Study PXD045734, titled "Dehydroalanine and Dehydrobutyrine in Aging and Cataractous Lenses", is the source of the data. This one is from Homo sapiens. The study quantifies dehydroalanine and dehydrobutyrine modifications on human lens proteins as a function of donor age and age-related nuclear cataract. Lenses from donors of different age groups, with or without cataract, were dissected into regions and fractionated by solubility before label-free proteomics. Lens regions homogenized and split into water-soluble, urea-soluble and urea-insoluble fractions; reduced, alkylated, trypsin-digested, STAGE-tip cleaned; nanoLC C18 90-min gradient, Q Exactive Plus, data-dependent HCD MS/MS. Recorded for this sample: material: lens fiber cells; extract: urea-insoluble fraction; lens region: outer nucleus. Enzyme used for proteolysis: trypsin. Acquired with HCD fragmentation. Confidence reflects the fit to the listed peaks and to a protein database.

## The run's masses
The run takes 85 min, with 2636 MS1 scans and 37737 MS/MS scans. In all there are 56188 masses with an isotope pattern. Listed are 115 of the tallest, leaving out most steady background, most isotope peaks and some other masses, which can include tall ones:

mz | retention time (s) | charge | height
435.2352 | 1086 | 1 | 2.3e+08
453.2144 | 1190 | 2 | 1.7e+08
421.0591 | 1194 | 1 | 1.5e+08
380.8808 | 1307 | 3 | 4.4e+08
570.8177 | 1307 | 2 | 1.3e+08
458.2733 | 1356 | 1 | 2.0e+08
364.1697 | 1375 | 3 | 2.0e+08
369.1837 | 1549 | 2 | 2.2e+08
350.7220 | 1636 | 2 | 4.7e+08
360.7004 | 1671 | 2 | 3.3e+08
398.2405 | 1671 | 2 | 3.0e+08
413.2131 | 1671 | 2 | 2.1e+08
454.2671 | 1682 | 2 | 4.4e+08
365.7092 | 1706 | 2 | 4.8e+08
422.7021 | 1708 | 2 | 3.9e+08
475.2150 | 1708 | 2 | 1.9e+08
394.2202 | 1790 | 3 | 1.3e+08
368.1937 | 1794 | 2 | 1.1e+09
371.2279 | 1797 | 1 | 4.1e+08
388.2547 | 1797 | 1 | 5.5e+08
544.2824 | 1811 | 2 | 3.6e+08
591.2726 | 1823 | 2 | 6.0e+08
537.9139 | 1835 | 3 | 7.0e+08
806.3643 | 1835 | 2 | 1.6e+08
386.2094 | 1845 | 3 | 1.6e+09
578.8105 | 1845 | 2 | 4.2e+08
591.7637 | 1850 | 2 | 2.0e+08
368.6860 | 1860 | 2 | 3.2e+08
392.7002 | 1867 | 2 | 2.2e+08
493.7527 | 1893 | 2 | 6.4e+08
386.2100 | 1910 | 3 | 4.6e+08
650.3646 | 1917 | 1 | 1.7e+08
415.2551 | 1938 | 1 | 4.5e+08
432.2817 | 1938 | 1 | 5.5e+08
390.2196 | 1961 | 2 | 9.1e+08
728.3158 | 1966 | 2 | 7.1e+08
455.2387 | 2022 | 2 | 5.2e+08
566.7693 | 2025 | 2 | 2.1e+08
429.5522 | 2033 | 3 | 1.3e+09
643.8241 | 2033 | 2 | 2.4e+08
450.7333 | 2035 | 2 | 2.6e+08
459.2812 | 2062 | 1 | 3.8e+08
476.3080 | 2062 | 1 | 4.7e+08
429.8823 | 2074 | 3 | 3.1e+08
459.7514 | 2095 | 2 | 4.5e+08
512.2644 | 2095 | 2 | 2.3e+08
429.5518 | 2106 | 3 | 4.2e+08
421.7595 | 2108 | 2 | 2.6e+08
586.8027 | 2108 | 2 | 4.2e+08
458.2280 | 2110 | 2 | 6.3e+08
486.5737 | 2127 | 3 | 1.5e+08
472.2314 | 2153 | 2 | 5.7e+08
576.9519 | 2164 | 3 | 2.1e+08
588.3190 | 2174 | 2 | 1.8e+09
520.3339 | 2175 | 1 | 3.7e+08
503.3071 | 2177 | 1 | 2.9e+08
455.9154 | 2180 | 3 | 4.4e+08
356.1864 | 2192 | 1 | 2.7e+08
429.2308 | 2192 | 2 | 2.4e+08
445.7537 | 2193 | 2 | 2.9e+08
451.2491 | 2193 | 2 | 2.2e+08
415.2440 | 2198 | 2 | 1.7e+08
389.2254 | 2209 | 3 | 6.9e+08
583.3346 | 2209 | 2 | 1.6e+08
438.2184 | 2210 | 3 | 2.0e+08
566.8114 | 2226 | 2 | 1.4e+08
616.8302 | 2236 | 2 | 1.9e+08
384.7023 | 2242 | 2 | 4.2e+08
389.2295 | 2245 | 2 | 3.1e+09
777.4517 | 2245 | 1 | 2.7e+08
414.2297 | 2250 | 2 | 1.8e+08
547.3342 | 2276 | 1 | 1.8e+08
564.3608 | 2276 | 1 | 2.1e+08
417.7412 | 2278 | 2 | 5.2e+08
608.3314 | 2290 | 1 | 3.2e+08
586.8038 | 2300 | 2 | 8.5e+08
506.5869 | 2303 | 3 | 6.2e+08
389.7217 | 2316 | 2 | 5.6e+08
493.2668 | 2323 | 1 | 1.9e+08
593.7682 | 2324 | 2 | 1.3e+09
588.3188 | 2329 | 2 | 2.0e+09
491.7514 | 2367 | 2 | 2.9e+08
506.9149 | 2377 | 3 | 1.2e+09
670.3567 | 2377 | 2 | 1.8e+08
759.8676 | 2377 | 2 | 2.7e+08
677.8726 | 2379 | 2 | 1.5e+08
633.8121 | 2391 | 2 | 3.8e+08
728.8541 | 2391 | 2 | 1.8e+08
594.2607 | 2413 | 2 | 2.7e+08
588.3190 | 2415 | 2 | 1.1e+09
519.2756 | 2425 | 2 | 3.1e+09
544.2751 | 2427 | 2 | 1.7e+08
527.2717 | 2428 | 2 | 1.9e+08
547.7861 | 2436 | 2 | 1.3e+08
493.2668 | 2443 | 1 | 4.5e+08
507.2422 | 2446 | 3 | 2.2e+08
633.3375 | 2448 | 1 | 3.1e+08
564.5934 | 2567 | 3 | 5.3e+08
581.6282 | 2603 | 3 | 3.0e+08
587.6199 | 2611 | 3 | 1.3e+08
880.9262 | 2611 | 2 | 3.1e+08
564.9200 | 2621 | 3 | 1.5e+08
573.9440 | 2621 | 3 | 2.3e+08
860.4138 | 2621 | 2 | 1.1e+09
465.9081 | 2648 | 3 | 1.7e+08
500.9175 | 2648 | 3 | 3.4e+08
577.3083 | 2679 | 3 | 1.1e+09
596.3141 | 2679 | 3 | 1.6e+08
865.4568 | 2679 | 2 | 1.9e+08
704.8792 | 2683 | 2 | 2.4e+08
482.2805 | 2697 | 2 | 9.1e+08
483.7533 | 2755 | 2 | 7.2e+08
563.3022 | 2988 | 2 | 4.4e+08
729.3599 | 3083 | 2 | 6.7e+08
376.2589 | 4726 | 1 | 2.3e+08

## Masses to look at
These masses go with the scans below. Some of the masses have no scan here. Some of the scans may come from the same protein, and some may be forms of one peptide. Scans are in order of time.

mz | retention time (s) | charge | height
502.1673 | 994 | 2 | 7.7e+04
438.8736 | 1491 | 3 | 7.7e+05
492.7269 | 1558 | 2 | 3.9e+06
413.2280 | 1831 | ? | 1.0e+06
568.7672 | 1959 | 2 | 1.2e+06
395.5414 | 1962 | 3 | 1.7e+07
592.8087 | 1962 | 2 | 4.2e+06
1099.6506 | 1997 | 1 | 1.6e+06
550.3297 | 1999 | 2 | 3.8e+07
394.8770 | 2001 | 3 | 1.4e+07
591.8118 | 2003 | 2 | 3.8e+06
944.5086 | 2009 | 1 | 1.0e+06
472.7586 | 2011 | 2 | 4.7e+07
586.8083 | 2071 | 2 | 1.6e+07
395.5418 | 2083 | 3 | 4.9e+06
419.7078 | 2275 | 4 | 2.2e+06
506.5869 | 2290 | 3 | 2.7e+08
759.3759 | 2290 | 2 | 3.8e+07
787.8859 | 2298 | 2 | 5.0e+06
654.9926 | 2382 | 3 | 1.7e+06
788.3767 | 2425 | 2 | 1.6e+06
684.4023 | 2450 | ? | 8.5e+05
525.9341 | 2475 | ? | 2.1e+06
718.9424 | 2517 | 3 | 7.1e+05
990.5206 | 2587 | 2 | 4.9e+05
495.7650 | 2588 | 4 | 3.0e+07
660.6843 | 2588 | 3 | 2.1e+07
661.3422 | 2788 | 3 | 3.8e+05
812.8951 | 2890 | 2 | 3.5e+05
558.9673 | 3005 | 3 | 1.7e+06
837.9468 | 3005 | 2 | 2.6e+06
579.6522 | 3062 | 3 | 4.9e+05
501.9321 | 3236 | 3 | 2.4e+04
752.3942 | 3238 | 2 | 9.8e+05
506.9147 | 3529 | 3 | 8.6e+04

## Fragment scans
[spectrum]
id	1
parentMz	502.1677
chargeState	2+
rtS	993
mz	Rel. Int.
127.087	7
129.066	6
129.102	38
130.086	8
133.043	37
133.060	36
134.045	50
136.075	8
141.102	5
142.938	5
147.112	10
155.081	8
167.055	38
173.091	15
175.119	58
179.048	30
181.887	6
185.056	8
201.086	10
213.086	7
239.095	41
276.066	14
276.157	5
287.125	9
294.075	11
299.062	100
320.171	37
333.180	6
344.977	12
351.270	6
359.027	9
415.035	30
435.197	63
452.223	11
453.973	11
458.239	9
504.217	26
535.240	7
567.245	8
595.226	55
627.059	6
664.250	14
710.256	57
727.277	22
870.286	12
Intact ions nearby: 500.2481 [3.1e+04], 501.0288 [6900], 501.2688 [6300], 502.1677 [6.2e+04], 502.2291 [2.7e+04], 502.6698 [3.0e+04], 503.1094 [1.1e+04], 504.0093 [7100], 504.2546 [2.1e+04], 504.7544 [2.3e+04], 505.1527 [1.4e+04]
Possible identities:
#1 RYDC(cam)DC(cam)D: 95%
Annotation: {"133.04": "C(cam) immonium", "134.05": "y1", "136.08": "Y immonium", "276.07": "y2-H2O", "294.08": "y2", "320.17": "b2", "435.20": "b3", "595.23": "b4", "710.26": "b5", "870.29": "b6"}

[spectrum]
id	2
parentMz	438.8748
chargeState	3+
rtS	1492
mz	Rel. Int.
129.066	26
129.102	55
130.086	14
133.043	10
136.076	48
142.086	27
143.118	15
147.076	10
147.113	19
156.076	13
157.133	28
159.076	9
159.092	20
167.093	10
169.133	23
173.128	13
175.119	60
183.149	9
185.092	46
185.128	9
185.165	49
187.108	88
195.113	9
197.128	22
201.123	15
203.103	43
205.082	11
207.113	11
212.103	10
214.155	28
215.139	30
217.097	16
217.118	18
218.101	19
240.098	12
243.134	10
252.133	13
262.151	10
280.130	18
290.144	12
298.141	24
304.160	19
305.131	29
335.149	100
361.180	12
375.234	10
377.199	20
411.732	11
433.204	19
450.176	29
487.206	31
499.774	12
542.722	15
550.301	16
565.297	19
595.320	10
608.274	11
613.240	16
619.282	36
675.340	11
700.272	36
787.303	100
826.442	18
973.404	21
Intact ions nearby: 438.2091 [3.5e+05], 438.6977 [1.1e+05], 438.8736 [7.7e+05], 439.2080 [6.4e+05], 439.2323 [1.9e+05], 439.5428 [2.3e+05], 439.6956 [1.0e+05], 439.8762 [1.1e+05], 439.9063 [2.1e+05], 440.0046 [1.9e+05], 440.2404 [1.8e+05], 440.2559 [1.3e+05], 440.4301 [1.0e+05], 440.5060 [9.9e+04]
Possible identities:
#1 VLEK(cm)SSYDC(cam)R: 75%
#2 none of these: 25%
Annotation: {"133.04": "C(cam) immonium", "136.08": "Y immonium", "175.12": "y1", "185.17": "a2", "335.15": "y2", "450.18": "y3", "487.21": "y7^2", "542.72": "y8-H2O^2", "608.27": "y9^2", "613.24": "y4", "700.27": "y5", "787.30": "y6", "973.40": "y7"}

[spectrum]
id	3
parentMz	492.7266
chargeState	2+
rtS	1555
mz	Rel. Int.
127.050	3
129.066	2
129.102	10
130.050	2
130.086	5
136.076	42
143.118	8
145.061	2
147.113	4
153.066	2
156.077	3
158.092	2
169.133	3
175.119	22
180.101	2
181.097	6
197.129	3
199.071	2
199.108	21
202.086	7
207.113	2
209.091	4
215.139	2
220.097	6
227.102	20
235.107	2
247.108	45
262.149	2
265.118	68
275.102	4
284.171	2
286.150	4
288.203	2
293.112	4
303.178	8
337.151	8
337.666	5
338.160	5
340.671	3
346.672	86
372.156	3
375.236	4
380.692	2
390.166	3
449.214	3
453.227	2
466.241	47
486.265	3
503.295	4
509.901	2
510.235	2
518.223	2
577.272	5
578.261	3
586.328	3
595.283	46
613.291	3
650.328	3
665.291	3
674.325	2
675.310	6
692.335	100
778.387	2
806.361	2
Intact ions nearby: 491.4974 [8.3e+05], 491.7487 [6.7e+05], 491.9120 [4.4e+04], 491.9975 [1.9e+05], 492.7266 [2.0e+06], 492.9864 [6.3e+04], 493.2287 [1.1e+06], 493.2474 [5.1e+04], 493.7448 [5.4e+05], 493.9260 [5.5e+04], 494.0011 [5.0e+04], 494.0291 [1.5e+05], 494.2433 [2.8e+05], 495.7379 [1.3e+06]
Possible identities:
#1 EYPEYQR: 99%
Annotation: {"136.08": "Y immonium", "158.09": "y1-NH3", "175.12": "y1", "199.11": "internal-PE-CO", "209.09": "internal-PE-H2O", "227.10": "internal-PE", "265.12": "a2", "275.10": "b2-H2O", "286.15": "y2-NH3", "293.11": "b2", "303.18": "y2", "337.67": "y5-H2O^2", "338.16": "y5-NH3^2", "346.67": "y5^2", "372.16": "b3-H2O", "390.17": "b3", "449.21": "y3-NH3", "466.24": "y3", "518.22": "internal-PEYQ", "577.27": "y4-H2O", "578.26": "y4-NH3", "595.28": "y4", "674.33": "y5-H2O", "675.31": "y5-NH3", "692.34": "y5"}

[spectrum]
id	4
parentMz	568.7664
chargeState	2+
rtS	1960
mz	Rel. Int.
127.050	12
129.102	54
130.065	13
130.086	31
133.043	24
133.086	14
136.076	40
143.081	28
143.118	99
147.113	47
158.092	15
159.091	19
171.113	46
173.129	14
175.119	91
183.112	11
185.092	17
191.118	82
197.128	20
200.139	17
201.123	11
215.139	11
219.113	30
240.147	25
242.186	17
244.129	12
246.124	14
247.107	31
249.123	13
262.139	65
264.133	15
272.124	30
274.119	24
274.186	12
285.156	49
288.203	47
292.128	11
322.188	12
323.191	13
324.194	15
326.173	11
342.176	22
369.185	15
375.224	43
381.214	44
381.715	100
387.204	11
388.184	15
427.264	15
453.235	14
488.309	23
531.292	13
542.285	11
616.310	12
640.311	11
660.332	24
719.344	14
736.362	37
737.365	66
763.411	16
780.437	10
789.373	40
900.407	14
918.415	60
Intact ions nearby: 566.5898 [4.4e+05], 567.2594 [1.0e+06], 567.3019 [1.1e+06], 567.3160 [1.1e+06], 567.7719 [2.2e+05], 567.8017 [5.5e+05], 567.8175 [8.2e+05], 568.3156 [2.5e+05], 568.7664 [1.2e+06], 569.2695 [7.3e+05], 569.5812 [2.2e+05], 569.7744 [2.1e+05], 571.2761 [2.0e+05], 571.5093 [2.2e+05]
Possible identities:
#1 AFEEEQN(deam)LR: 90%
#2 AFEEEQ(deam)NLR: 10%
The doubt is over which residue is modified.
Annotation (best match): {"158.09": "y1-NH3", "175.12": "y1", "191.12": "a2", "219.11": "b2", "288.20": "y2", "531.29": "y4", "660.33": "y5", "789.37": "y6", "900.41": "y7-H2O", "918.42": "y7"}

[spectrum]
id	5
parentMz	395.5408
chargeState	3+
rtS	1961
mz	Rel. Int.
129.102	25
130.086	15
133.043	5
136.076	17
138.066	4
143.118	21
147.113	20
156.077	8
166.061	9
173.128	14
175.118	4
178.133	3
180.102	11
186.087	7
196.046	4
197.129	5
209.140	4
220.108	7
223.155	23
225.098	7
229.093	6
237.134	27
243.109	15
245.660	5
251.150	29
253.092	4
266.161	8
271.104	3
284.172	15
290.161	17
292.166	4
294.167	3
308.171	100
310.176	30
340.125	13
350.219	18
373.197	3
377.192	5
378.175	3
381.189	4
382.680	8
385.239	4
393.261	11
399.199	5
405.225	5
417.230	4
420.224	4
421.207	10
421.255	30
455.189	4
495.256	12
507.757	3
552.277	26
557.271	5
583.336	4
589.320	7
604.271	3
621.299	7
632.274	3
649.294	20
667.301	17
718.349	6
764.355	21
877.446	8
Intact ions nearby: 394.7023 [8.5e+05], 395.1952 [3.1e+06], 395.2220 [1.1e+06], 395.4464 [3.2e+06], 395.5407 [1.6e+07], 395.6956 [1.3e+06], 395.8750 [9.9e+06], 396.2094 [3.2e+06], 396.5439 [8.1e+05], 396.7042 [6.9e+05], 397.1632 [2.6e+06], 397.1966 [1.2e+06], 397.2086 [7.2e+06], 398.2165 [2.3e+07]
Possible identities:
#1 AVHLPS(fo)GGQYK: 90%
Annotation: {"129.10": "y1-H2O", "130.09": "y1-NH3", "136.08": "Y immonium", "143.12": "a2", "147.11": "y1", "186.09": "internal-GQ", "209.14": "internal-VH-CO", "223.16": "internal-HL-CO", "237.13": "internal-VH", "243.11": "internal-GGQ", "251.15": "internal-HL", "290.16": "b3-H2O", "292.17": "y2-H2O", "308.17": "b3", "310.18": "y2", "350.22": "internal-VHL", "382.68": "y7^2", "393.26": "a4", "420.22": "y3-H2O", "421.21": "y3-NH3", "421.26": "b4", "455.19": "internal-PS(fo)GGQ", "495.26": "y4", "507.76": "y9^2", "552.28": "y5", "649.29": "y6-H2O", "667.30": "y6", "764.36": "y7", "877.45": "y8"}

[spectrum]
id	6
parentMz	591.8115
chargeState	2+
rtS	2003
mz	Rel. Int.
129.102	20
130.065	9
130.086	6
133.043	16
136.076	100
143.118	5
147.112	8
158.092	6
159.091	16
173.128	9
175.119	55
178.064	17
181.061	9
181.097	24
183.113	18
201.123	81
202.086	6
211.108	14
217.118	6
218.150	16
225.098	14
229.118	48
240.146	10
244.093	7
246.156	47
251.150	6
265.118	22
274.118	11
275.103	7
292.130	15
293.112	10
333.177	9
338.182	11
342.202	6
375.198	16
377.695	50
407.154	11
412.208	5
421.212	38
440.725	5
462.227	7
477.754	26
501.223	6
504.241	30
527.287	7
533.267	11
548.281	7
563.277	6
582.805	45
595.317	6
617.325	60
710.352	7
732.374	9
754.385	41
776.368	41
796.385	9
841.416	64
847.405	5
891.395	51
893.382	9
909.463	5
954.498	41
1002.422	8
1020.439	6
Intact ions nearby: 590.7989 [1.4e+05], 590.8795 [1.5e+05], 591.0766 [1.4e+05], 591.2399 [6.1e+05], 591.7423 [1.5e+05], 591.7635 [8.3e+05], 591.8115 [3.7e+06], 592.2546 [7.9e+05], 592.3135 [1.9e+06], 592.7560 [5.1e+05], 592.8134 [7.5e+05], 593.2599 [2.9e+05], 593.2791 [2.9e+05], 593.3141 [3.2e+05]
Possible identities:
#1 EVLSHLQ(deam)AQ(deam)R: 99%
Annotation: {"158.09": "y1-NH3", "175.12": "y1", "201.12": "a2", "211.11": "b2-H2O", "225.10": "internal-SH", "229.12": "b2", "251.15": "internal-HL", "338.18": "internal-LSH", "342.20": "b3", "375.20": "y3", "377.70": "y6^2", "412.21": "y7-H2O^2", "421.21": "y7^2", "477.75": "y8^2", "504.24": "y4", "527.29": "y9^2", "548.28": "b5-H2O", "582.81": "precursor-H2O^2", "617.33": "y5", "754.39": "y6", "841.42": "y7", "954.50": "y8"}

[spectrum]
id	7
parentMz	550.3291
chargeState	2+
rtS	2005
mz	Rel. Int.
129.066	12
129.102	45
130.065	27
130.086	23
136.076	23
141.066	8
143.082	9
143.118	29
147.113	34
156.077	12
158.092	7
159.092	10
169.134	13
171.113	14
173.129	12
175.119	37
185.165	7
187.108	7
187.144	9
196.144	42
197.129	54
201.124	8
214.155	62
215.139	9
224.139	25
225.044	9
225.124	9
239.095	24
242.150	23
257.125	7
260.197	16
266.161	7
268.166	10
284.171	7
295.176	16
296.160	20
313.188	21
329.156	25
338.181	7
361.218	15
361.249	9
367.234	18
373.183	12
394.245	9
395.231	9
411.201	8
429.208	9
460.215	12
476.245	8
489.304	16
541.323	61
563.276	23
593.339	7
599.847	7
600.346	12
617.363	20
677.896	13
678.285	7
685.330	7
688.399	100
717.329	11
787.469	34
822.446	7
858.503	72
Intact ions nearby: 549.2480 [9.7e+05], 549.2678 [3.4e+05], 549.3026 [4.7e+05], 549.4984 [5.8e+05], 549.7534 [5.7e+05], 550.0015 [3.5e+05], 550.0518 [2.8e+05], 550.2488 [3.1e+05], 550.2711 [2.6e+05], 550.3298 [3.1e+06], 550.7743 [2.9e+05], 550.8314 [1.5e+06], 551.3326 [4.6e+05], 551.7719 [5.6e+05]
Possible identities:
#1 QLAVAQQTLK: 99%
Annotation: {"129.10": "y1-H2O", "130.09": "y1-NH3", "143.12": "internal-AV-CO", "147.11": "y1", "171.11": "internal-AV", "187.14": "internal-TL-CO", "197.13": "internal-TL-H2O", "214.16": "a2", "215.14": "internal-TL", "224.14": "b2-H2O", "225.12": "b2-NH3", "242.15": "b2", "257.13": "internal-QQ", "260.20": "y2", "295.18": "b3-H2O", "296.16": "b3-NH3", "313.19": "b3", "394.25": "b4-H2O", "395.23": "b4-NH3", "429.21": "internal-AQQT", "489.30": "y4", "541.32": "precursor-H2O^2", "593.34": "b6-H2O", "617.36": "y5", "688.40": "y6", "787.47": "y7", "822.45": "b8-H2O", "858.50": "y8"}

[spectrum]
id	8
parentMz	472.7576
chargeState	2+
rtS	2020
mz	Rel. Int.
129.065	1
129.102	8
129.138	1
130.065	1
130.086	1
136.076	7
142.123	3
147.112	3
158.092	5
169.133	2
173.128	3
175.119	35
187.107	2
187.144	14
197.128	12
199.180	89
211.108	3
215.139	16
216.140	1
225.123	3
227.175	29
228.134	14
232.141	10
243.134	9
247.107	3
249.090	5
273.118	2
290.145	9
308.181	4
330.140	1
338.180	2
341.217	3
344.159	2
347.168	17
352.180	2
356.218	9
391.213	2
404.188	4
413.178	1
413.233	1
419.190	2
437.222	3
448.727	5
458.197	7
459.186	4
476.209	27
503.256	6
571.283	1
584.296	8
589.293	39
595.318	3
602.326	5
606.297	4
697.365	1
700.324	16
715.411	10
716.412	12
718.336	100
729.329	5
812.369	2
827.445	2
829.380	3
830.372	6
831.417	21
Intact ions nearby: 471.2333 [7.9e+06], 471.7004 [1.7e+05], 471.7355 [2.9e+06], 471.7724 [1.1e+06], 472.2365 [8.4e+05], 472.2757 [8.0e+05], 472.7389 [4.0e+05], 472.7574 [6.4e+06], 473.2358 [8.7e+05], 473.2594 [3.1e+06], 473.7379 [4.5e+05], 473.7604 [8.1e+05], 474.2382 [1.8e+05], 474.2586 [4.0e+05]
Possible identities:
#1 IIEIEGN(deam)R: 99%
Annotation: {"158.09": "y1-NH3", "175.12": "y1", "199.18": "a2", "215.14": "internal-IE-CO", "216.14": "internal-IE-CO isotope", "225.12": "internal-IE-H2O", "227.18": "b2", "243.13": "internal-IE", "273.12": "y2-NH3", "290.15": "y2", "330.14": "y3-NH3", "347.17": "y3", "356.22": "b3", "458.20": "y4-H2O", "459.19": "y4-NH3", "476.21": "y4", "571.28": "y5-H2O", "589.29": "y5", "700.32": "y6-H2O", "718.34": "y6", "831.42": "y7"}

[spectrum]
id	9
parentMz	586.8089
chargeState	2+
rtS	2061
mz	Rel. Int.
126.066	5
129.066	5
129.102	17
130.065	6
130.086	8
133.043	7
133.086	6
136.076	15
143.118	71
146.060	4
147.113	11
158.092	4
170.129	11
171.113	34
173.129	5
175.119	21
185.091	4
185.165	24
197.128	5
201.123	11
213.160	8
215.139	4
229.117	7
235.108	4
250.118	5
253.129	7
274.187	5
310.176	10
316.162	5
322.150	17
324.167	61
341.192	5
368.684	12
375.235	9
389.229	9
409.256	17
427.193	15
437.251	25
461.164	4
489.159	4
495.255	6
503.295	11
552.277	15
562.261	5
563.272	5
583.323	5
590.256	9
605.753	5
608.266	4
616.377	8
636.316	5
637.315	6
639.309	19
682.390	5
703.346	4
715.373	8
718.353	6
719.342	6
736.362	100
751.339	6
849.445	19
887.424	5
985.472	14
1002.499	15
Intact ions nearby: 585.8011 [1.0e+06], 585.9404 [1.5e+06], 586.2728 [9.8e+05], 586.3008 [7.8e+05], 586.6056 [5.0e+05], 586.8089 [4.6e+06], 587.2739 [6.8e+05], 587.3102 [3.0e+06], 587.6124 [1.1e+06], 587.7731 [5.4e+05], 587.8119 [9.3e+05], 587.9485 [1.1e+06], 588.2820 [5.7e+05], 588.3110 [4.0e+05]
Against scan 5, this peptide measures about 12.00 Da lighter. Shared peaks include that scan's y1, y2, y4 and y5.
Possible identities:
#1 AVH(ox)LPSGGQYK: 90%
Annotation: {"129.10": "y1-H2O", "130.09": "y1-NH3", "136.08": "Y immonium", "143.12": "a2", "147.11": "y1", "171.11": "b2", "185.09": "internal-PS", "253.13": "internal-VH(ox)", "310.18": "y2", "324.17": "b3", "368.68": "y7^2", "409.26": "a4", "427.19": "internal-PSGGQ", "437.25": "b4", "495.26": "y4", "552.28": "y5", "590.26": "internal-PSGGQY", "639.31": "y6", "718.35": "y7-H2O", "736.36": "y7", "849.45": "y8", "985.47": "y9-NH3", "1002.50": "y9"}

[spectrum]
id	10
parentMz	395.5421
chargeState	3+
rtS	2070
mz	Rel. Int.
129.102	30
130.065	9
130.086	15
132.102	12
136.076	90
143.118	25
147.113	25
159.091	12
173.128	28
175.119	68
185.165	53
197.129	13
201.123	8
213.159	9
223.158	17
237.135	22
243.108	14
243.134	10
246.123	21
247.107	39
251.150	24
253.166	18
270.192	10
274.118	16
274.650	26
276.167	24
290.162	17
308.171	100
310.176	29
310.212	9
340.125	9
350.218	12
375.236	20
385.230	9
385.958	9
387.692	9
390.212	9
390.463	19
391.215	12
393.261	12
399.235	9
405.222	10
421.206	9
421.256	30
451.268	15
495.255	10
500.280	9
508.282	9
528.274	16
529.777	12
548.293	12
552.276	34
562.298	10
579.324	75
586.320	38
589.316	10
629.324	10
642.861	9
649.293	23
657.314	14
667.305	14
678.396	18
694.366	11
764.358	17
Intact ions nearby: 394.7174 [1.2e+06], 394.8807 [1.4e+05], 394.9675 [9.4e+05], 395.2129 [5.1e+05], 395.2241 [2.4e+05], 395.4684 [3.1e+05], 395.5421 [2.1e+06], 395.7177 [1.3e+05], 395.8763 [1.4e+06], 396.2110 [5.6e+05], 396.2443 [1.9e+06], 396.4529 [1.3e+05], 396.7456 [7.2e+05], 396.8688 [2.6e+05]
The same precursor as scan 5, but 2 min later. Shared peaks include that scan's b3, b4, y1, y2, y4, y5, y6 and y7.
Possible identities:
#1 AVHLPS(fo)GGQYK: 90%
Annotation: {"129.10": "y1-H2O", "130.09": "y1-NH3", "136.08": "Y immonium", "143.12": "a2", "147.11": "y1", "243.11": "internal-GGQ", "290.16": "b3-H2O", "308.17": "b3", "310.18": "y2", "350.22": "internal-VHL", "393.26": "a4", "421.21": "y3-NH3", "421.26": "b4", "495.26": "y4", "552.28": "y5", "649.29": "y6-H2O", "667.31": "y6", "764.36": "y7"}

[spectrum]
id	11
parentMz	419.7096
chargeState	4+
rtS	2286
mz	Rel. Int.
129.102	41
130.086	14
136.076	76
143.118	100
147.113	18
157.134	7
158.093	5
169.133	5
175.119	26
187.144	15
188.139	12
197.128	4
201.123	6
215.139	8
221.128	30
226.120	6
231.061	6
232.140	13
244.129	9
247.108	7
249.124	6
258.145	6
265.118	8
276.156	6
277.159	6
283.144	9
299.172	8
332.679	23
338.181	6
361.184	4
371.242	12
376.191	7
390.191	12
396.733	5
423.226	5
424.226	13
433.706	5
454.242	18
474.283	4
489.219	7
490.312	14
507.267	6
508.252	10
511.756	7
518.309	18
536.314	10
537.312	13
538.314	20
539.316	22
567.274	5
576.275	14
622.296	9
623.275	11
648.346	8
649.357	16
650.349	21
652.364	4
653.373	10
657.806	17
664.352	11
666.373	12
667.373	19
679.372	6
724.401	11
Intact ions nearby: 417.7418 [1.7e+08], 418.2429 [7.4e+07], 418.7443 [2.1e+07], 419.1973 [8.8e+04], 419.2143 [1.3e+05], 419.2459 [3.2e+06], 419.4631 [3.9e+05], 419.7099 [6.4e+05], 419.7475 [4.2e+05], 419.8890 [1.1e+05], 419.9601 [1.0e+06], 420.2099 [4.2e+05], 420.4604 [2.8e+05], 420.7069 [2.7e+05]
Possible identities:
#1 ITFYEDKN(deam)FQ(deam)GRR: 99%
Annotation: {"130.09": "y3^3", "136.08": "Y immonium", "158.09": "y1-NH3", "175.12": "y1", "187.14": "a2", "197.13": "b2-H2O", "215.14": "b2", "332.68": "y5^2", "390.19": "y6^2", "454.24": "y7^2", "511.76": "y8^2", "567.27": "y9-H2O^2", "576.28": "y9^2", "657.81": "y10^2", "664.35": "y5"}

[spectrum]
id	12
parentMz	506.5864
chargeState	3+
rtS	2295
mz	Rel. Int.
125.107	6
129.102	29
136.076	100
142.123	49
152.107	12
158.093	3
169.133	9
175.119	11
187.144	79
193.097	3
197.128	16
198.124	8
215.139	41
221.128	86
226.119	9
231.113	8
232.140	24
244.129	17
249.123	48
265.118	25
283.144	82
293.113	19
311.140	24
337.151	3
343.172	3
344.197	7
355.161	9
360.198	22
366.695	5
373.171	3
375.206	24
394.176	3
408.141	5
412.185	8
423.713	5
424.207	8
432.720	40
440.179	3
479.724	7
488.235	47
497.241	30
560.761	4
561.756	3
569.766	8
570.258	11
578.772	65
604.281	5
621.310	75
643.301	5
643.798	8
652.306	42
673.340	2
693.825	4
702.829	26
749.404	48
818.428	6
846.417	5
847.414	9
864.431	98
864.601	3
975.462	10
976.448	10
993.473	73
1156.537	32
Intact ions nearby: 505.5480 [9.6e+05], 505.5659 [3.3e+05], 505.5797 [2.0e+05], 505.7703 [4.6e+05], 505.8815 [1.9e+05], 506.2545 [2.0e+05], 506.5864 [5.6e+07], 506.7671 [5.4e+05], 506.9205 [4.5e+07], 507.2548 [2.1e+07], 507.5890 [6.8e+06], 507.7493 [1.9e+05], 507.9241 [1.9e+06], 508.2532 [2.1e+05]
Against scan 11, the neutral mass is about 158.07 Da lighter. The peaks in common include that scan's b2 and y1. Shifted by that mass, divided by the ion's charge: that scan's y7^2 to 375.21 (y6^2 here), y8^2 to 432.72 (y7^2 here), y9^2 to 497.24 (y8^2 here), y10^2 to 578.77 (y9^2 here).
Possible identities:
#1 ITFYEDKNFQGR: 99%
Annotation: {"136.08": "Y immonium", "158.09": "y1-NH3", "175.12": "y1", "187.14": "a2", "197.13": "b2-H2O", "215.14": "b2", "221.13": "internal-TF-CO", "231.11": "internal-TF-H2O", "232.14": "y2", "244.13": "internal-DK", "249.12": "internal-TF", "265.12": "internal-YE-CO", "283.14": "internal-FY-CO", "293.11": "internal-YE", "311.14": "internal-FY", "343.17": "y3-NH3", "344.20": "b3-H2O", "355.16": "internal-EDK-H2O", "360.20": "y3", "366.70": "y6-NH3^2", "373.17": "internal-EDK", "375.21": "y6^2", "394.18": "internal-TFY-H2O", "408.14": "internal-YED", "412.19": "internal-TFY", "423.71": "y7-H2O^2", "424.21": "y7-NH3^2", "432.72": "y7^2", "440.18": "internal-FYE", "488.24": "y8-H2O^2", "497.24": "y8^2", "569.77": "y9-H2O^2", "570.26": "y9-NH3^2", "578.77": "y9^2", "604.28": "y5-NH3", "621.31": "y5", "643.30": "y10-H2O^2", "652.31": "y10^2", "693.83": "y11-H2O^2", "702.83": "y11^2", "749.40": "y6", "846.42": "y7-H2O", "864.43": "y7", "975.46": "y8-H2O", "976.45": "y8-NH3", "993.47": "y8", "1156.54": "y9"}

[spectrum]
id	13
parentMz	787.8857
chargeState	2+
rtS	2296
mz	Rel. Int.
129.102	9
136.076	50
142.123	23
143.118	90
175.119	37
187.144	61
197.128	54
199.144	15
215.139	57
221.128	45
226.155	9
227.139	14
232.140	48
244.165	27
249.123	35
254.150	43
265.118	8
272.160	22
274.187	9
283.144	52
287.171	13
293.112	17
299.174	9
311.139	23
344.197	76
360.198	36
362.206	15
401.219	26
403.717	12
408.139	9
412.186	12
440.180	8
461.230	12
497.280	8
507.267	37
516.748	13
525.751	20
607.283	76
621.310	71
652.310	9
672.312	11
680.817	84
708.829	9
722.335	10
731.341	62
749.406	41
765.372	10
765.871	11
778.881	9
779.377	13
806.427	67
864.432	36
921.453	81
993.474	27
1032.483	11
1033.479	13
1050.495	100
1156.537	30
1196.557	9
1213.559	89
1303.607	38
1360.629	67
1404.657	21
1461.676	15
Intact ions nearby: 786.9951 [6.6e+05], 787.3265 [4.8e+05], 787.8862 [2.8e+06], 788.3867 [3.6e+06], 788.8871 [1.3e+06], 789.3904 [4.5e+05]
Possible identities: no peptide assigned

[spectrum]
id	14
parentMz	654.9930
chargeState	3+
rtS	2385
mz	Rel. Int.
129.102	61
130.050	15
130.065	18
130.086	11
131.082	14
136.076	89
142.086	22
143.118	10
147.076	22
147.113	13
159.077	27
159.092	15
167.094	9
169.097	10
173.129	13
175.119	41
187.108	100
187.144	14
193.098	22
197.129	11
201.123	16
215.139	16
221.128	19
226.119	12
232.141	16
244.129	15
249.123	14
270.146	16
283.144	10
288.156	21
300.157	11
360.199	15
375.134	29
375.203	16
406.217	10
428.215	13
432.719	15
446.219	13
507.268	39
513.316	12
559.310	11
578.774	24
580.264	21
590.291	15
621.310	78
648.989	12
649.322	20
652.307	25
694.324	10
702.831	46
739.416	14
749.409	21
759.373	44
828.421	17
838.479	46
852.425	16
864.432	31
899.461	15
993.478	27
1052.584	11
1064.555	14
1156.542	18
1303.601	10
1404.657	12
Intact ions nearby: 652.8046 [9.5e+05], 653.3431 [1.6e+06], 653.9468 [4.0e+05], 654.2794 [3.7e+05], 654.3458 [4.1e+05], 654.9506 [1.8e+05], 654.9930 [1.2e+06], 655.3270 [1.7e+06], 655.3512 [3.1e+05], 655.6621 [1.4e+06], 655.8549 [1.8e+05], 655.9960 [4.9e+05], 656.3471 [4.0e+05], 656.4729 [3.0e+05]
Against scan 12, the neutral mass is about 445.22 Da heavier. Shared peaks include scan 12's y6^2, y7, y7^2, y8, y9, y9^2, y10^2 and y11^2.
Possible identities:
#1 TGTK(cm)ITFYEDKNFQGR: 75%
#2 none of these: 25%
Annotation: {"131.08": "a2", "136.08": "Y immonium", "159.08": "b2", "175.12": "y1", "187.14": "internal-IT-CO", "197.13": "internal-IT-H2O", "215.14": "internal-IT", "221.13": "internal-TF-CO", "232.14": "y2", "244.13": "internal-DK", "249.12": "internal-TF", "270.15": "internal-TK(cm)-H2O", "288.16": "internal-TK(cm)", "360.20": "y3", "375.20": "y6^2", "428.22": "b4-H2O", "432.72": "y7^2", "507.27": "y4", "559.31": "b5", "578.77": "y9^2", "621.31": "y5", "648.99": "precursor-H2O^3", "649.32": "precursor-H2O^3 isotope", "652.31": "y10^2", "694.32": "y11-NH3^2", "702.83": "y11^2", "749.41": "y6", "759.37": "y12^2", "852.43": "y13^2", "864.43": "y7", "993.48": "y8", "1156.54": "y9", "1303.60": "y10", "1404.66": "y11"}

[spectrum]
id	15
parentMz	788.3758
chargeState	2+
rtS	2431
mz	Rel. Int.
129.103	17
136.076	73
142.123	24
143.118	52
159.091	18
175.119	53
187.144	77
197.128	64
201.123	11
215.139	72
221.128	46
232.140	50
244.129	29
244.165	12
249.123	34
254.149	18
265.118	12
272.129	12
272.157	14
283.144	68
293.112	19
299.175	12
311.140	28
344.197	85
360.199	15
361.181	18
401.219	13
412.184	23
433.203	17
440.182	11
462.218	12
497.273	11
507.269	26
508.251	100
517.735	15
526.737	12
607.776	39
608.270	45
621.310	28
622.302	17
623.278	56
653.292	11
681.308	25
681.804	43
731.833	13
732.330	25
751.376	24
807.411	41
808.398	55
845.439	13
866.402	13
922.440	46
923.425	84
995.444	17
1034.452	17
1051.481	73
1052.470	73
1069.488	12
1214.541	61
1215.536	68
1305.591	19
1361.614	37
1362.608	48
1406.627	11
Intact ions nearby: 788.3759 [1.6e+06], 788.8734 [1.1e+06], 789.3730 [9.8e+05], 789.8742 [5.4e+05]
Compared with scan 12, the neutral mass is about 58.00 Da heavier. Recurring here: that scan's b2, y1, y2, y3 and y5. Moved by the same mass, divided by the ion's charge: that scan's y6 to 807.41, y7 to 922.44, y8 to 1051.48, y9 to 1214.54, y9^2 to 607.78.
Possible identities:
#1 ITFYEDK(cm)NFQGR: 75%
#2 none of these: 25%
Annotation: {"136.08": "Y immonium", "175.12": "y1", "187.14": "a2", "197.13": "b2-H2O", "215.14": "b2", "221.13": "internal-TF-CO", "232.14": "y2", "249.12": "internal-TF", "265.12": "internal-YE-CO", "283.14": "internal-FY-CO", "293.11": "internal-YE", "311.14": "internal-FY", "344.20": "b3-H2O", "360.20": "y3", "412.18": "internal-TFY", "440.18": "internal-FYE", "507.27": "y4", "517.74": "y8-NH3^2", "526.74": "b8-NH3^2", "607.78": "y9^2", "621.31": "y5", "681.31": "y10^2", "731.83": "y11^2", "807.41": "y6", "922.44": "y7", "1034.45": "y8-NH3", "1051.48": "y8", "1069.49": "b8", "1214.54": "y9", "1215.54": "y9 isotope", "1361.61": "y10", "1362.61": "y10 isotope"}

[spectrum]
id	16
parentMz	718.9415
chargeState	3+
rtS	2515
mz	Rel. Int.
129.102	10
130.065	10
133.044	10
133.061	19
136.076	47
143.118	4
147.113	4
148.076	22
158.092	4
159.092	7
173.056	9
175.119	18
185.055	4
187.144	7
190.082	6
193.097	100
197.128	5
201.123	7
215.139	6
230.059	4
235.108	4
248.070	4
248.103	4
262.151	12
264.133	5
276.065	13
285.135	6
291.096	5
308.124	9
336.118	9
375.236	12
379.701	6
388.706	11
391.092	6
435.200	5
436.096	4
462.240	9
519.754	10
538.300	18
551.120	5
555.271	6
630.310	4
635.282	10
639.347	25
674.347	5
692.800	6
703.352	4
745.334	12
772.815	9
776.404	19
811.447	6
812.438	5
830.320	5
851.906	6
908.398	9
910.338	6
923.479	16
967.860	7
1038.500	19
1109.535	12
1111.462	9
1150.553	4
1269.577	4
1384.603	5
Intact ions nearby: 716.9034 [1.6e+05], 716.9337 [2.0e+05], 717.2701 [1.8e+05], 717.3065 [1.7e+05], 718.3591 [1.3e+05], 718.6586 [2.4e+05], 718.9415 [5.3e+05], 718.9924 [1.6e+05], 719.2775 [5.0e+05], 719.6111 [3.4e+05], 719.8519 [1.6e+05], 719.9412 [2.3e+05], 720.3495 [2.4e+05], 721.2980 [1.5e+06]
Possible identities:
#1 (cam)-YDC(cam)DC(cam)DC(cam)ADFHTYLSR: 85%
#2 none of these: 15%
Annotation: {"133.04": "C(cam) immonium", "136.08": "Y immonium", "158.09": "y1-NH3", "175.12": "y1", "193.10": "a1", "201.12": "internal-LS", "248.07": "internal-DC(cam)-CO", "262.15": "y2", "276.07": "internal-DC(cam)", "285.14": "internal-FH", "308.12": "a2", "336.12": "b2", "375.24": "y3", "379.70": "y6-H2O^2", "388.71": "y6^2", "391.09": "internal-DC(cam)D", "436.10": "internal-C(cam)DC(cam)", "462.24": "y7^2", "519.75": "y8^2", "538.30": "y4", "551.12": "internal-DC(cam)DC(cam)", "555.27": "y9^2", "635.28": "y10^2", "639.35": "y5", "692.80": "y11^2", "772.82": "y12^2", "776.40": "y6", "830.32": "y13^2", "910.34": "y14^2", "923.48": "y7", "967.86": "y15^2", "1038.50": "y8", "1109.54": "y9", "1269.58": "y10", "1384.60": "y11"}

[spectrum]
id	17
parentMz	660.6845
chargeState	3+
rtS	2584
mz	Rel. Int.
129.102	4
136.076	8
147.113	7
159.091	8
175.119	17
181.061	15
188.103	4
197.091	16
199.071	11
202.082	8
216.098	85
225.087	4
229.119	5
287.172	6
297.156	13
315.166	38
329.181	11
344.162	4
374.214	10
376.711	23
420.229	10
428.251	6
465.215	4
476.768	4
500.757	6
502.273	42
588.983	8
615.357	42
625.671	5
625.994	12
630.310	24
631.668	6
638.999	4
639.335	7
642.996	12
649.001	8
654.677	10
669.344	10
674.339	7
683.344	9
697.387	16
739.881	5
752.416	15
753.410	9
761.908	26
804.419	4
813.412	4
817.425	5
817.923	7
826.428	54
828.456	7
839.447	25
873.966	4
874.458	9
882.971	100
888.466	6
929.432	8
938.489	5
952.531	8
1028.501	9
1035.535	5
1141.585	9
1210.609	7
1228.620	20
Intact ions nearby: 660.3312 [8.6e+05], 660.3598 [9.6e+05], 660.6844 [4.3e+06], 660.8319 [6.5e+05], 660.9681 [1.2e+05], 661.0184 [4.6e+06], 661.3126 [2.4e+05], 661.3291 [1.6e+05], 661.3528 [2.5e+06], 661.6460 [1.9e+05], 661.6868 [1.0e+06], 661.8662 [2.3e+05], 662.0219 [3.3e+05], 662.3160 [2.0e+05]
Possible identities:
#1 SQLEEGREVLSHLQAQR: 99%
Annotation: {"175.12": "y1", "188.10": "a2", "199.07": "b2-NH3", "216.10": "b2", "229.12": "internal-EV", "329.18": "b3", "374.21": "y3", "376.71": "y6^2", "420.23": "y7^2", "465.22": "b8^2", "476.77": "y8^2", "502.27": "y4", "588.98": "y15^3", "615.36": "y5", "631.67": "y16^3", "654.68": "precursor-H2O^3", "674.34": "b12-H2O^2", "683.34": "b12^2", "697.39": "y12^2", "739.88": "b13^2", "752.42": "y6", "761.91": "y13^2", "817.43": "y14-H2O^2", "817.92": "y14-NH3^2", "826.43": "y14^2", "839.45": "y7", "873.97": "y15-H2O^2", "874.46": "y15-NH3^2", "882.97": "y15^2", "929.43": "b8", "938.49": "y16-NH3^2", "952.53": "y8", "1028.50": "b9", "1141.59": "b10", "1210.61": "b11-H2O", "1228.62": "b11"}

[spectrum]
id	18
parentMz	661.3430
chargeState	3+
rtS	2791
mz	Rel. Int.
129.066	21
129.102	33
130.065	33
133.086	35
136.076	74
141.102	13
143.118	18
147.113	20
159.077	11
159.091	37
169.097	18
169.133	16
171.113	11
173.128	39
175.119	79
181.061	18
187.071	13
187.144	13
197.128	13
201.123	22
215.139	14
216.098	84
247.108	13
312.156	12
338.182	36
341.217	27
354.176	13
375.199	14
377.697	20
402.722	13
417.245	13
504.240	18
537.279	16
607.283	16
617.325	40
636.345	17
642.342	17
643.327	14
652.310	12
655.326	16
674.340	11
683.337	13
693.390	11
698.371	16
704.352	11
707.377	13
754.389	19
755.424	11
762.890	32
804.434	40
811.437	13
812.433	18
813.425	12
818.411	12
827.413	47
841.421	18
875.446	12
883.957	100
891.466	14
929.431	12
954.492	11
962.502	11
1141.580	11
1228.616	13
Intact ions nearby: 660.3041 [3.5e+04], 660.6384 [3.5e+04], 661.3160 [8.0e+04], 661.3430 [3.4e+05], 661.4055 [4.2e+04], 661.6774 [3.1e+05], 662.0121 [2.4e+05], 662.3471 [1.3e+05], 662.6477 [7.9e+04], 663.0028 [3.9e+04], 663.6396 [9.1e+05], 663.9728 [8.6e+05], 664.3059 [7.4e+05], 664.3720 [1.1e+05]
Relative to scan 17, this peptide measures about 1.98 Da heavier. Shared peaks include scan 17's b2, b8, b10, b11, b12^2 and y1. Moved by the same mass, divided by the ion's charge: that scan's y4 to 504.24, y5 to 617.33, y6 to 754.39, y6^2 to 377.70, y7 to 841.42.
Possible identities:
#1 SQLEEGREVLSHLQ(deam)AQ(deam)R: 99%
Annotation: {"159.08": "internal-EG-CO", "173.13": "internal-LS-CO", "175.12": "y1", "187.07": "internal-EG", "201.12": "internal-LS", "216.10": "b2", "312.16": "b3-NH3", "338.18": "internal-LSH", "375.20": "y3", "377.70": "y6^2", "504.24": "y4", "617.33": "y5", "655.33": "precursor-H2O^3", "674.34": "b12-H2O^2", "683.34": "b12^2", "698.37": "y12^2", "754.39": "y6", "762.89": "y13^2", "818.41": "y14-H2O^2", "827.41": "y14^2", "841.42": "y7", "875.45": "y15-NH3^2", "883.96": "y15^2", "929.43": "b8", "954.49": "y8", "1141.58": "b10", "1228.62": "b11"}

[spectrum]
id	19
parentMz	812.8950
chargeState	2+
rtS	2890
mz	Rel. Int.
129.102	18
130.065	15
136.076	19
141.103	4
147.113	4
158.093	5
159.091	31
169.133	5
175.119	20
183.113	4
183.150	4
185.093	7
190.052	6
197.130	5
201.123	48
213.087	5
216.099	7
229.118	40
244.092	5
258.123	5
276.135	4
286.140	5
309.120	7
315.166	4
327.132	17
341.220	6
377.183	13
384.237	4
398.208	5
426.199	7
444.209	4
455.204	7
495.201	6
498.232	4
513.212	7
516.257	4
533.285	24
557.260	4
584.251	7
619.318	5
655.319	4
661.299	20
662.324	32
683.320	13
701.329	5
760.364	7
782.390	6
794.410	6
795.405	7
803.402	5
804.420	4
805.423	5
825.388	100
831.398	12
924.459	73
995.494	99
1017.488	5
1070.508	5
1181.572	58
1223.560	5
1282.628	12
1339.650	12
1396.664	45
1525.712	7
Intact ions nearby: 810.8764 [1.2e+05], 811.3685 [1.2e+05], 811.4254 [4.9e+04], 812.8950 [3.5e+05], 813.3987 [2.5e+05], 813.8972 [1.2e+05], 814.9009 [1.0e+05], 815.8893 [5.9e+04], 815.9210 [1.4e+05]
Possible identities:
#1 VEGGTWAVYERPNF: 99%
Annotation: {"136.08": "Y immonium", "159.09": "W immonium", "201.12": "a2", "216.10": "internal-GGT", "229.12": "b2", "244.09": "internal-EGG", "258.12": "internal-WA", "286.14": "b3", "377.18": "y3", "426.20": "b5-H2O", "444.21": "b5", "516.26": "y4-NH3", "533.29": "y4", "662.32": "y5", "683.32": "b7-H2O", "701.33": "b7", "782.39": "b8-H2O", "825.39": "y6", "924.46": "y7", "995.49": "y8", "1181.57": "y9", "1282.63": "y10", "1339.65": "y11", "1396.66": "y12", "1525.71": "y13"}

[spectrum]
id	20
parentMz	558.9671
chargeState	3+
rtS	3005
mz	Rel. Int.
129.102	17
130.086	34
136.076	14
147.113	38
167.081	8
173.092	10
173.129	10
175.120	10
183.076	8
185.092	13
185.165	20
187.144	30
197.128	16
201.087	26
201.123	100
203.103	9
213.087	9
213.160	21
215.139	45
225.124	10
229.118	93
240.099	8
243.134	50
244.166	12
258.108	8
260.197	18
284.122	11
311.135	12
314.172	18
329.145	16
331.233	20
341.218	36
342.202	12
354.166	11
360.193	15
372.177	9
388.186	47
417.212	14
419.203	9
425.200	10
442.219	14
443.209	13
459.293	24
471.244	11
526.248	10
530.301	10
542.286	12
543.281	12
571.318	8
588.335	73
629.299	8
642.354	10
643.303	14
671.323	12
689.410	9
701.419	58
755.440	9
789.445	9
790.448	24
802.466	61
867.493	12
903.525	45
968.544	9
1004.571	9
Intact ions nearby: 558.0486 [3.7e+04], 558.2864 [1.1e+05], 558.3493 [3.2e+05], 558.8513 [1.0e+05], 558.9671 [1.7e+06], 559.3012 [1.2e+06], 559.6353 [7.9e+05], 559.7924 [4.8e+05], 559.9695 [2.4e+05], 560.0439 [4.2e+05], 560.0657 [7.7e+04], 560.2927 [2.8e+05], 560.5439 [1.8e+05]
Possible identities:
#1 VELQ(deam)AQ(deam)TTTLEQAIK: 98%
Annotation: {"129.10": "y1-H2O", "130.09": "y1-NH3", "147.11": "y1", "173.09": "internal-Q(deam)A-CO", "185.09": "internal-TT-H2O", "187.14": "internal-TL-CO", "197.13": "internal-TL-H2O", "201.09": "internal-Q(deam)A", "201.12": "a2", "203.10": "internal-TT", "215.14": "internal-TL", "225.12": "internal-EL-H2O", "229.12": "b2", "240.10": "internal-EQ-H2O", "243.13": "internal-EL", "258.11": "internal-EQ", "260.20": "y2", "311.14": "internal-EQA-H2O", "314.17": "internal-LQ(deam)A", "329.15": "internal-EQA", "331.23": "y3", "342.20": "b3", "354.17": "internal-ELQ(deam)-H2O", "372.18": "internal-ELQ(deam)", "459.29": "y4", "471.24": "b4", "542.29": "b5", "588.34": "y5", "671.32": "b6", "701.42": "y6", "802.47": "y7", "1004.57": "y9"}

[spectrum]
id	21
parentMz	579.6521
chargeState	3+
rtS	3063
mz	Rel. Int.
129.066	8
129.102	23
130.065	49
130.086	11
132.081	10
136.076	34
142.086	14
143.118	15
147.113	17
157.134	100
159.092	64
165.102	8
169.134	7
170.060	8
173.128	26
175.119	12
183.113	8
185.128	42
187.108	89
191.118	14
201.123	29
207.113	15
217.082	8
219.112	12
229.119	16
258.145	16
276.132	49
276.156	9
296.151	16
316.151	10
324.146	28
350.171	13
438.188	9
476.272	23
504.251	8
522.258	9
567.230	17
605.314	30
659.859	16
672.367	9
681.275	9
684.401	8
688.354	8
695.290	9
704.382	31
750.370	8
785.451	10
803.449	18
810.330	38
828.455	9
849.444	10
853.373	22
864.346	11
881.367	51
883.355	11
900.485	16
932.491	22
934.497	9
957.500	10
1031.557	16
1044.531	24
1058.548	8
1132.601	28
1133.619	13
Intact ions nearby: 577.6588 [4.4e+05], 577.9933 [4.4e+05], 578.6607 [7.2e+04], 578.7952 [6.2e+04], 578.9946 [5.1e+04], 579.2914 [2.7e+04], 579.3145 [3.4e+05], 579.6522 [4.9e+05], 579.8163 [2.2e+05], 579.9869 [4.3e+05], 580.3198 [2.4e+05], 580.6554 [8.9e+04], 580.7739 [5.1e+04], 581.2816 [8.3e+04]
Possible identities:
#1 ALAYK(cm)TVEVVESIEK: 75%
#2 none of these: 25%
Annotation: {"129.10": "y1-H2O", "130.09": "y1-NH3", "136.08": "Y immonium", "147.11": "y1", "157.13": "a2", "185.13": "b2", "258.15": "y2-H2O", "276.16": "y2", "316.15": "internal-VES", "476.27": "y4", "522.26": "internal-AYK(cm)T", "605.31": "y5", "659.86": "y11^2", "704.38": "y6", "803.45": "y7", "932.49": "y8", "934.50": "b8", "1031.56": "y9", "1132.60": "y10"}

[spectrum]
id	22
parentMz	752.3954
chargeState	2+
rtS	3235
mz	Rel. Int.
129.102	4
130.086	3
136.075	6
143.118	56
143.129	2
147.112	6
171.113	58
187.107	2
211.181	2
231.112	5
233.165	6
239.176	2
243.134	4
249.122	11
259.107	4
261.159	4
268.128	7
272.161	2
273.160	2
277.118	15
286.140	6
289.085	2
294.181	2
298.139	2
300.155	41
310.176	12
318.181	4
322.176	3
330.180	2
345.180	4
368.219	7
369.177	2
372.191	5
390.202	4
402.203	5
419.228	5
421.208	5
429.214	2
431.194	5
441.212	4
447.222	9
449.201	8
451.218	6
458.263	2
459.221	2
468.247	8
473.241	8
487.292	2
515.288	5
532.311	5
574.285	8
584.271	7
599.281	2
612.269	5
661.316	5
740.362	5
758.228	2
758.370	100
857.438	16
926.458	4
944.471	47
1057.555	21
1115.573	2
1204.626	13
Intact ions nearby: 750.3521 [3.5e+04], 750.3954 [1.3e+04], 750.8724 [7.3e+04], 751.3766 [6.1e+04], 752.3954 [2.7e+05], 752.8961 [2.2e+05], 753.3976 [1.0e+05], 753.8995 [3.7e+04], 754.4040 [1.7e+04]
Possible identities:
#1 GLEFLSVPSTYYK: 99%
Annotation: {"129.10": "y1-H2O", "130.09": "y1-NH3", "136.08": "Y immonium", "143.12": "a2", "147.11": "y1", "171.11": "b2", "187.11": "internal-SV", "233.17": "internal-FL-CO", "243.13": "internal-LE", "249.12": "internal-EF-CO", "259.11": "internal-EF-H2O", "261.16": "internal-FL", "268.13": "internal-PST-H2O", "272.16": "a3", "277.12": "internal-EF", "286.14": "internal-PST", "300.16": "b3", "310.18": "y2", "372.19": "internal-LEF-H2O", "390.20": "internal-LEF", "419.23": "a4", "429.21": "b4-H2O", "447.22": "b4", "449.20": "internal-PSTY", "473.24": "y3", "574.29": "y4", "612.27": "internal-PSTYY", "661.32": "y5", "740.36": "y6-H2O", "758.37": "y6", "857.44": "y7", "926.46": "y8-H2O", "944.47": "y8", "1057.56": "y9", "1204.63": "y10"}

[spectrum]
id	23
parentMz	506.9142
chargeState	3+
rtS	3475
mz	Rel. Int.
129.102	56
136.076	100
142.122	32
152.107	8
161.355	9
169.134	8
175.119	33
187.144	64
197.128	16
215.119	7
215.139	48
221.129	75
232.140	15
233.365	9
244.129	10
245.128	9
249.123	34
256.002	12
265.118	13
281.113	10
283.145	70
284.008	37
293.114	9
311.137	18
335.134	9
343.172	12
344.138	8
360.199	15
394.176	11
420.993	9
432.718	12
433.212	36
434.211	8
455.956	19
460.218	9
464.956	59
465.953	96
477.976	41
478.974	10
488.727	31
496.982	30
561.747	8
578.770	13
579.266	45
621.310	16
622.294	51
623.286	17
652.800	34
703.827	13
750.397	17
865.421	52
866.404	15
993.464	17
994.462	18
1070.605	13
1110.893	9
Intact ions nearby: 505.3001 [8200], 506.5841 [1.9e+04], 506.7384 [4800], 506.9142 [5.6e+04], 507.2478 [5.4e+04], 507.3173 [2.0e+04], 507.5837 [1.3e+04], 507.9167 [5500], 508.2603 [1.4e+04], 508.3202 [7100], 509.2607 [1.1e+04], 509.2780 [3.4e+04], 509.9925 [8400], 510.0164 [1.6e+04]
Compared with scan 12, the neutral mass is about 0.98 Da heavier. Recurring here: scan 12's b2, y1, y2 and y3. Moved by the same mass, divided by the ion's charge: scan 12's y5 to 622.29, y6 to 750.40, y7 to 865.42, y7^2 to 433.21, y8 to 994.46.
Possible identities:
#1 ITFYEDKN(deam)FQGR: 90%
Annotation: {"136.08": "Y immonium", "175.12": "y1", "187.14": "a2", "197.13": "b2-H2O", "215.14": "b2", "221.13": "internal-TF-CO", "232.14": "y2", "244.13": "internal-DK", "249.12": "internal-TF", "265.12": "internal-YE-CO", "283.15": "internal-FY-CO", "293.11": "internal-YE", "311.14": "internal-FY", "343.17": "y3-NH3", "360.20": "y3", "433.21": "y7^2", "488.73": "y8-H2O^2", "579.27": "y9^2", "622.29": "y5", "652.80": "y10^2", "750.40": "y6", "865.42": "y7", "994.46": "y8"}

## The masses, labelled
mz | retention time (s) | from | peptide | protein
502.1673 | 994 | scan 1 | RYDC(cam)DC(cam)D | CRYGS
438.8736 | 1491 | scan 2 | VLEK(cm)SSYDC(cam)R (uncertain) | BFSP1, if the peptide is right
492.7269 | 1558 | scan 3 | EYPEYQR | CRYGS
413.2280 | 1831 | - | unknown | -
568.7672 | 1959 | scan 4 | AFEEEQN(deam)LR (site uncertain) | HPD
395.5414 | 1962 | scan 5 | AVHLPS(fo)GGQYK | CRYGS
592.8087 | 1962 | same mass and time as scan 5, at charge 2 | AVHLPS(fo)GGQYK | CRYGS
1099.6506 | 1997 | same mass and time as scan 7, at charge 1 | QLAVAQQTLK | BFSP1
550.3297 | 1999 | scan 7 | QLAVAQQTLK | BFSP1
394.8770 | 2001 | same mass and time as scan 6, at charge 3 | EVLSHLQ(deam)AQ(deam)R | BFSP1
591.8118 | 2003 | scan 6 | EVLSHLQ(deam)AQ(deam)R | BFSP1
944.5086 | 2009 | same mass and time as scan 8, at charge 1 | IIEIEGN(deam)R | BFSP1
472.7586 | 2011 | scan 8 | IIEIEGN(deam)R | BFSP1
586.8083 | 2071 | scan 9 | AVH(ox)LPSGGQYK | CRYGS
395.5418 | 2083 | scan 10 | AVHLPS(fo)GGQYK | CRYGS
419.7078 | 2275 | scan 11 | ITFYEDKN(deam)FQ(deam)GRR | CRYGS
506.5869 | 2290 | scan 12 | ITFYEDKNFQGR | CRYGS
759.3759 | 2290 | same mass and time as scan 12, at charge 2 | ITFYEDKNFQGR | CRYGS
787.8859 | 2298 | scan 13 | unknown | -
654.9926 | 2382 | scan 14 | TGTK(cm)ITFYEDKNFQGR (uncertain) | CRYGS, if the peptide is right
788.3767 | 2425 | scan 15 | ITFYEDK(cm)NFQGR (uncertain) | CRYGS, if the peptide is right
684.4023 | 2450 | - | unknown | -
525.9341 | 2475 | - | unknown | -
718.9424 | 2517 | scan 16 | (cam)-YDC(cam)DC(cam)DC(cam)ADFHTYLSR | CRYGS
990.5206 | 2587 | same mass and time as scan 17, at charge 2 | SQLEEGREVLSHLQAQR | BFSP1
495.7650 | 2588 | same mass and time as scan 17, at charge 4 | SQLEEGREVLSHLQAQR | BFSP1
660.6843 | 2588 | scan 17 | SQLEEGREVLSHLQAQR | BFSP1
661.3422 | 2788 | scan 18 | SQLEEGREVLSHLQ(deam)AQ(deam)R | BFSP1
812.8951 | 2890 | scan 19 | VEGGTWAVYERPNF | CRYGS
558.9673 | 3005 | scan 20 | VELQ(deam)AQ(deam)TTTLEQAIK | BFSP1
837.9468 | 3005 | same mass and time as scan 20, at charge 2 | VELQ(deam)AQ(deam)TTTLEQAIK | BFSP1
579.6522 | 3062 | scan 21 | ALAYK(cm)TVEVVESIEK (uncertain) | BFSP1, if the peptide is right
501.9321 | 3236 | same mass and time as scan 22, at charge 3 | GLEFLSVPSTYYK | HPD
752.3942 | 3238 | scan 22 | GLEFLSVPSTYYK | HPD
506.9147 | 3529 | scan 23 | ITFYEDKN(deam)FQGR | CRYGS

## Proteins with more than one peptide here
- Scans 1, 3, 5, 9, 10, 11, 12, 16, 19 and 23: 7 peptides of Gamma-crystallin S (CRYGS, P22914). These scans cover residues 8-36, 42-55, 66-72 and 85-95 of its 178 residues. Scans 14 and 15 may belong here too.
- Scans 4 and 22: 2 peptides of 4-hydroxyphenylpyruvate dioxygenase (HPD, P32754). These scans cover residues 285-297 and 370-378 of its 393 residues.
- Scans 6, 7, 8, 17, 18 and 20: 5 peptides of Filensin (BFSP1, Q12934). These scans cover residues 223-254, 294-303 and 312-319 of its 665 residues. Scans 2 and 21 may belong here too.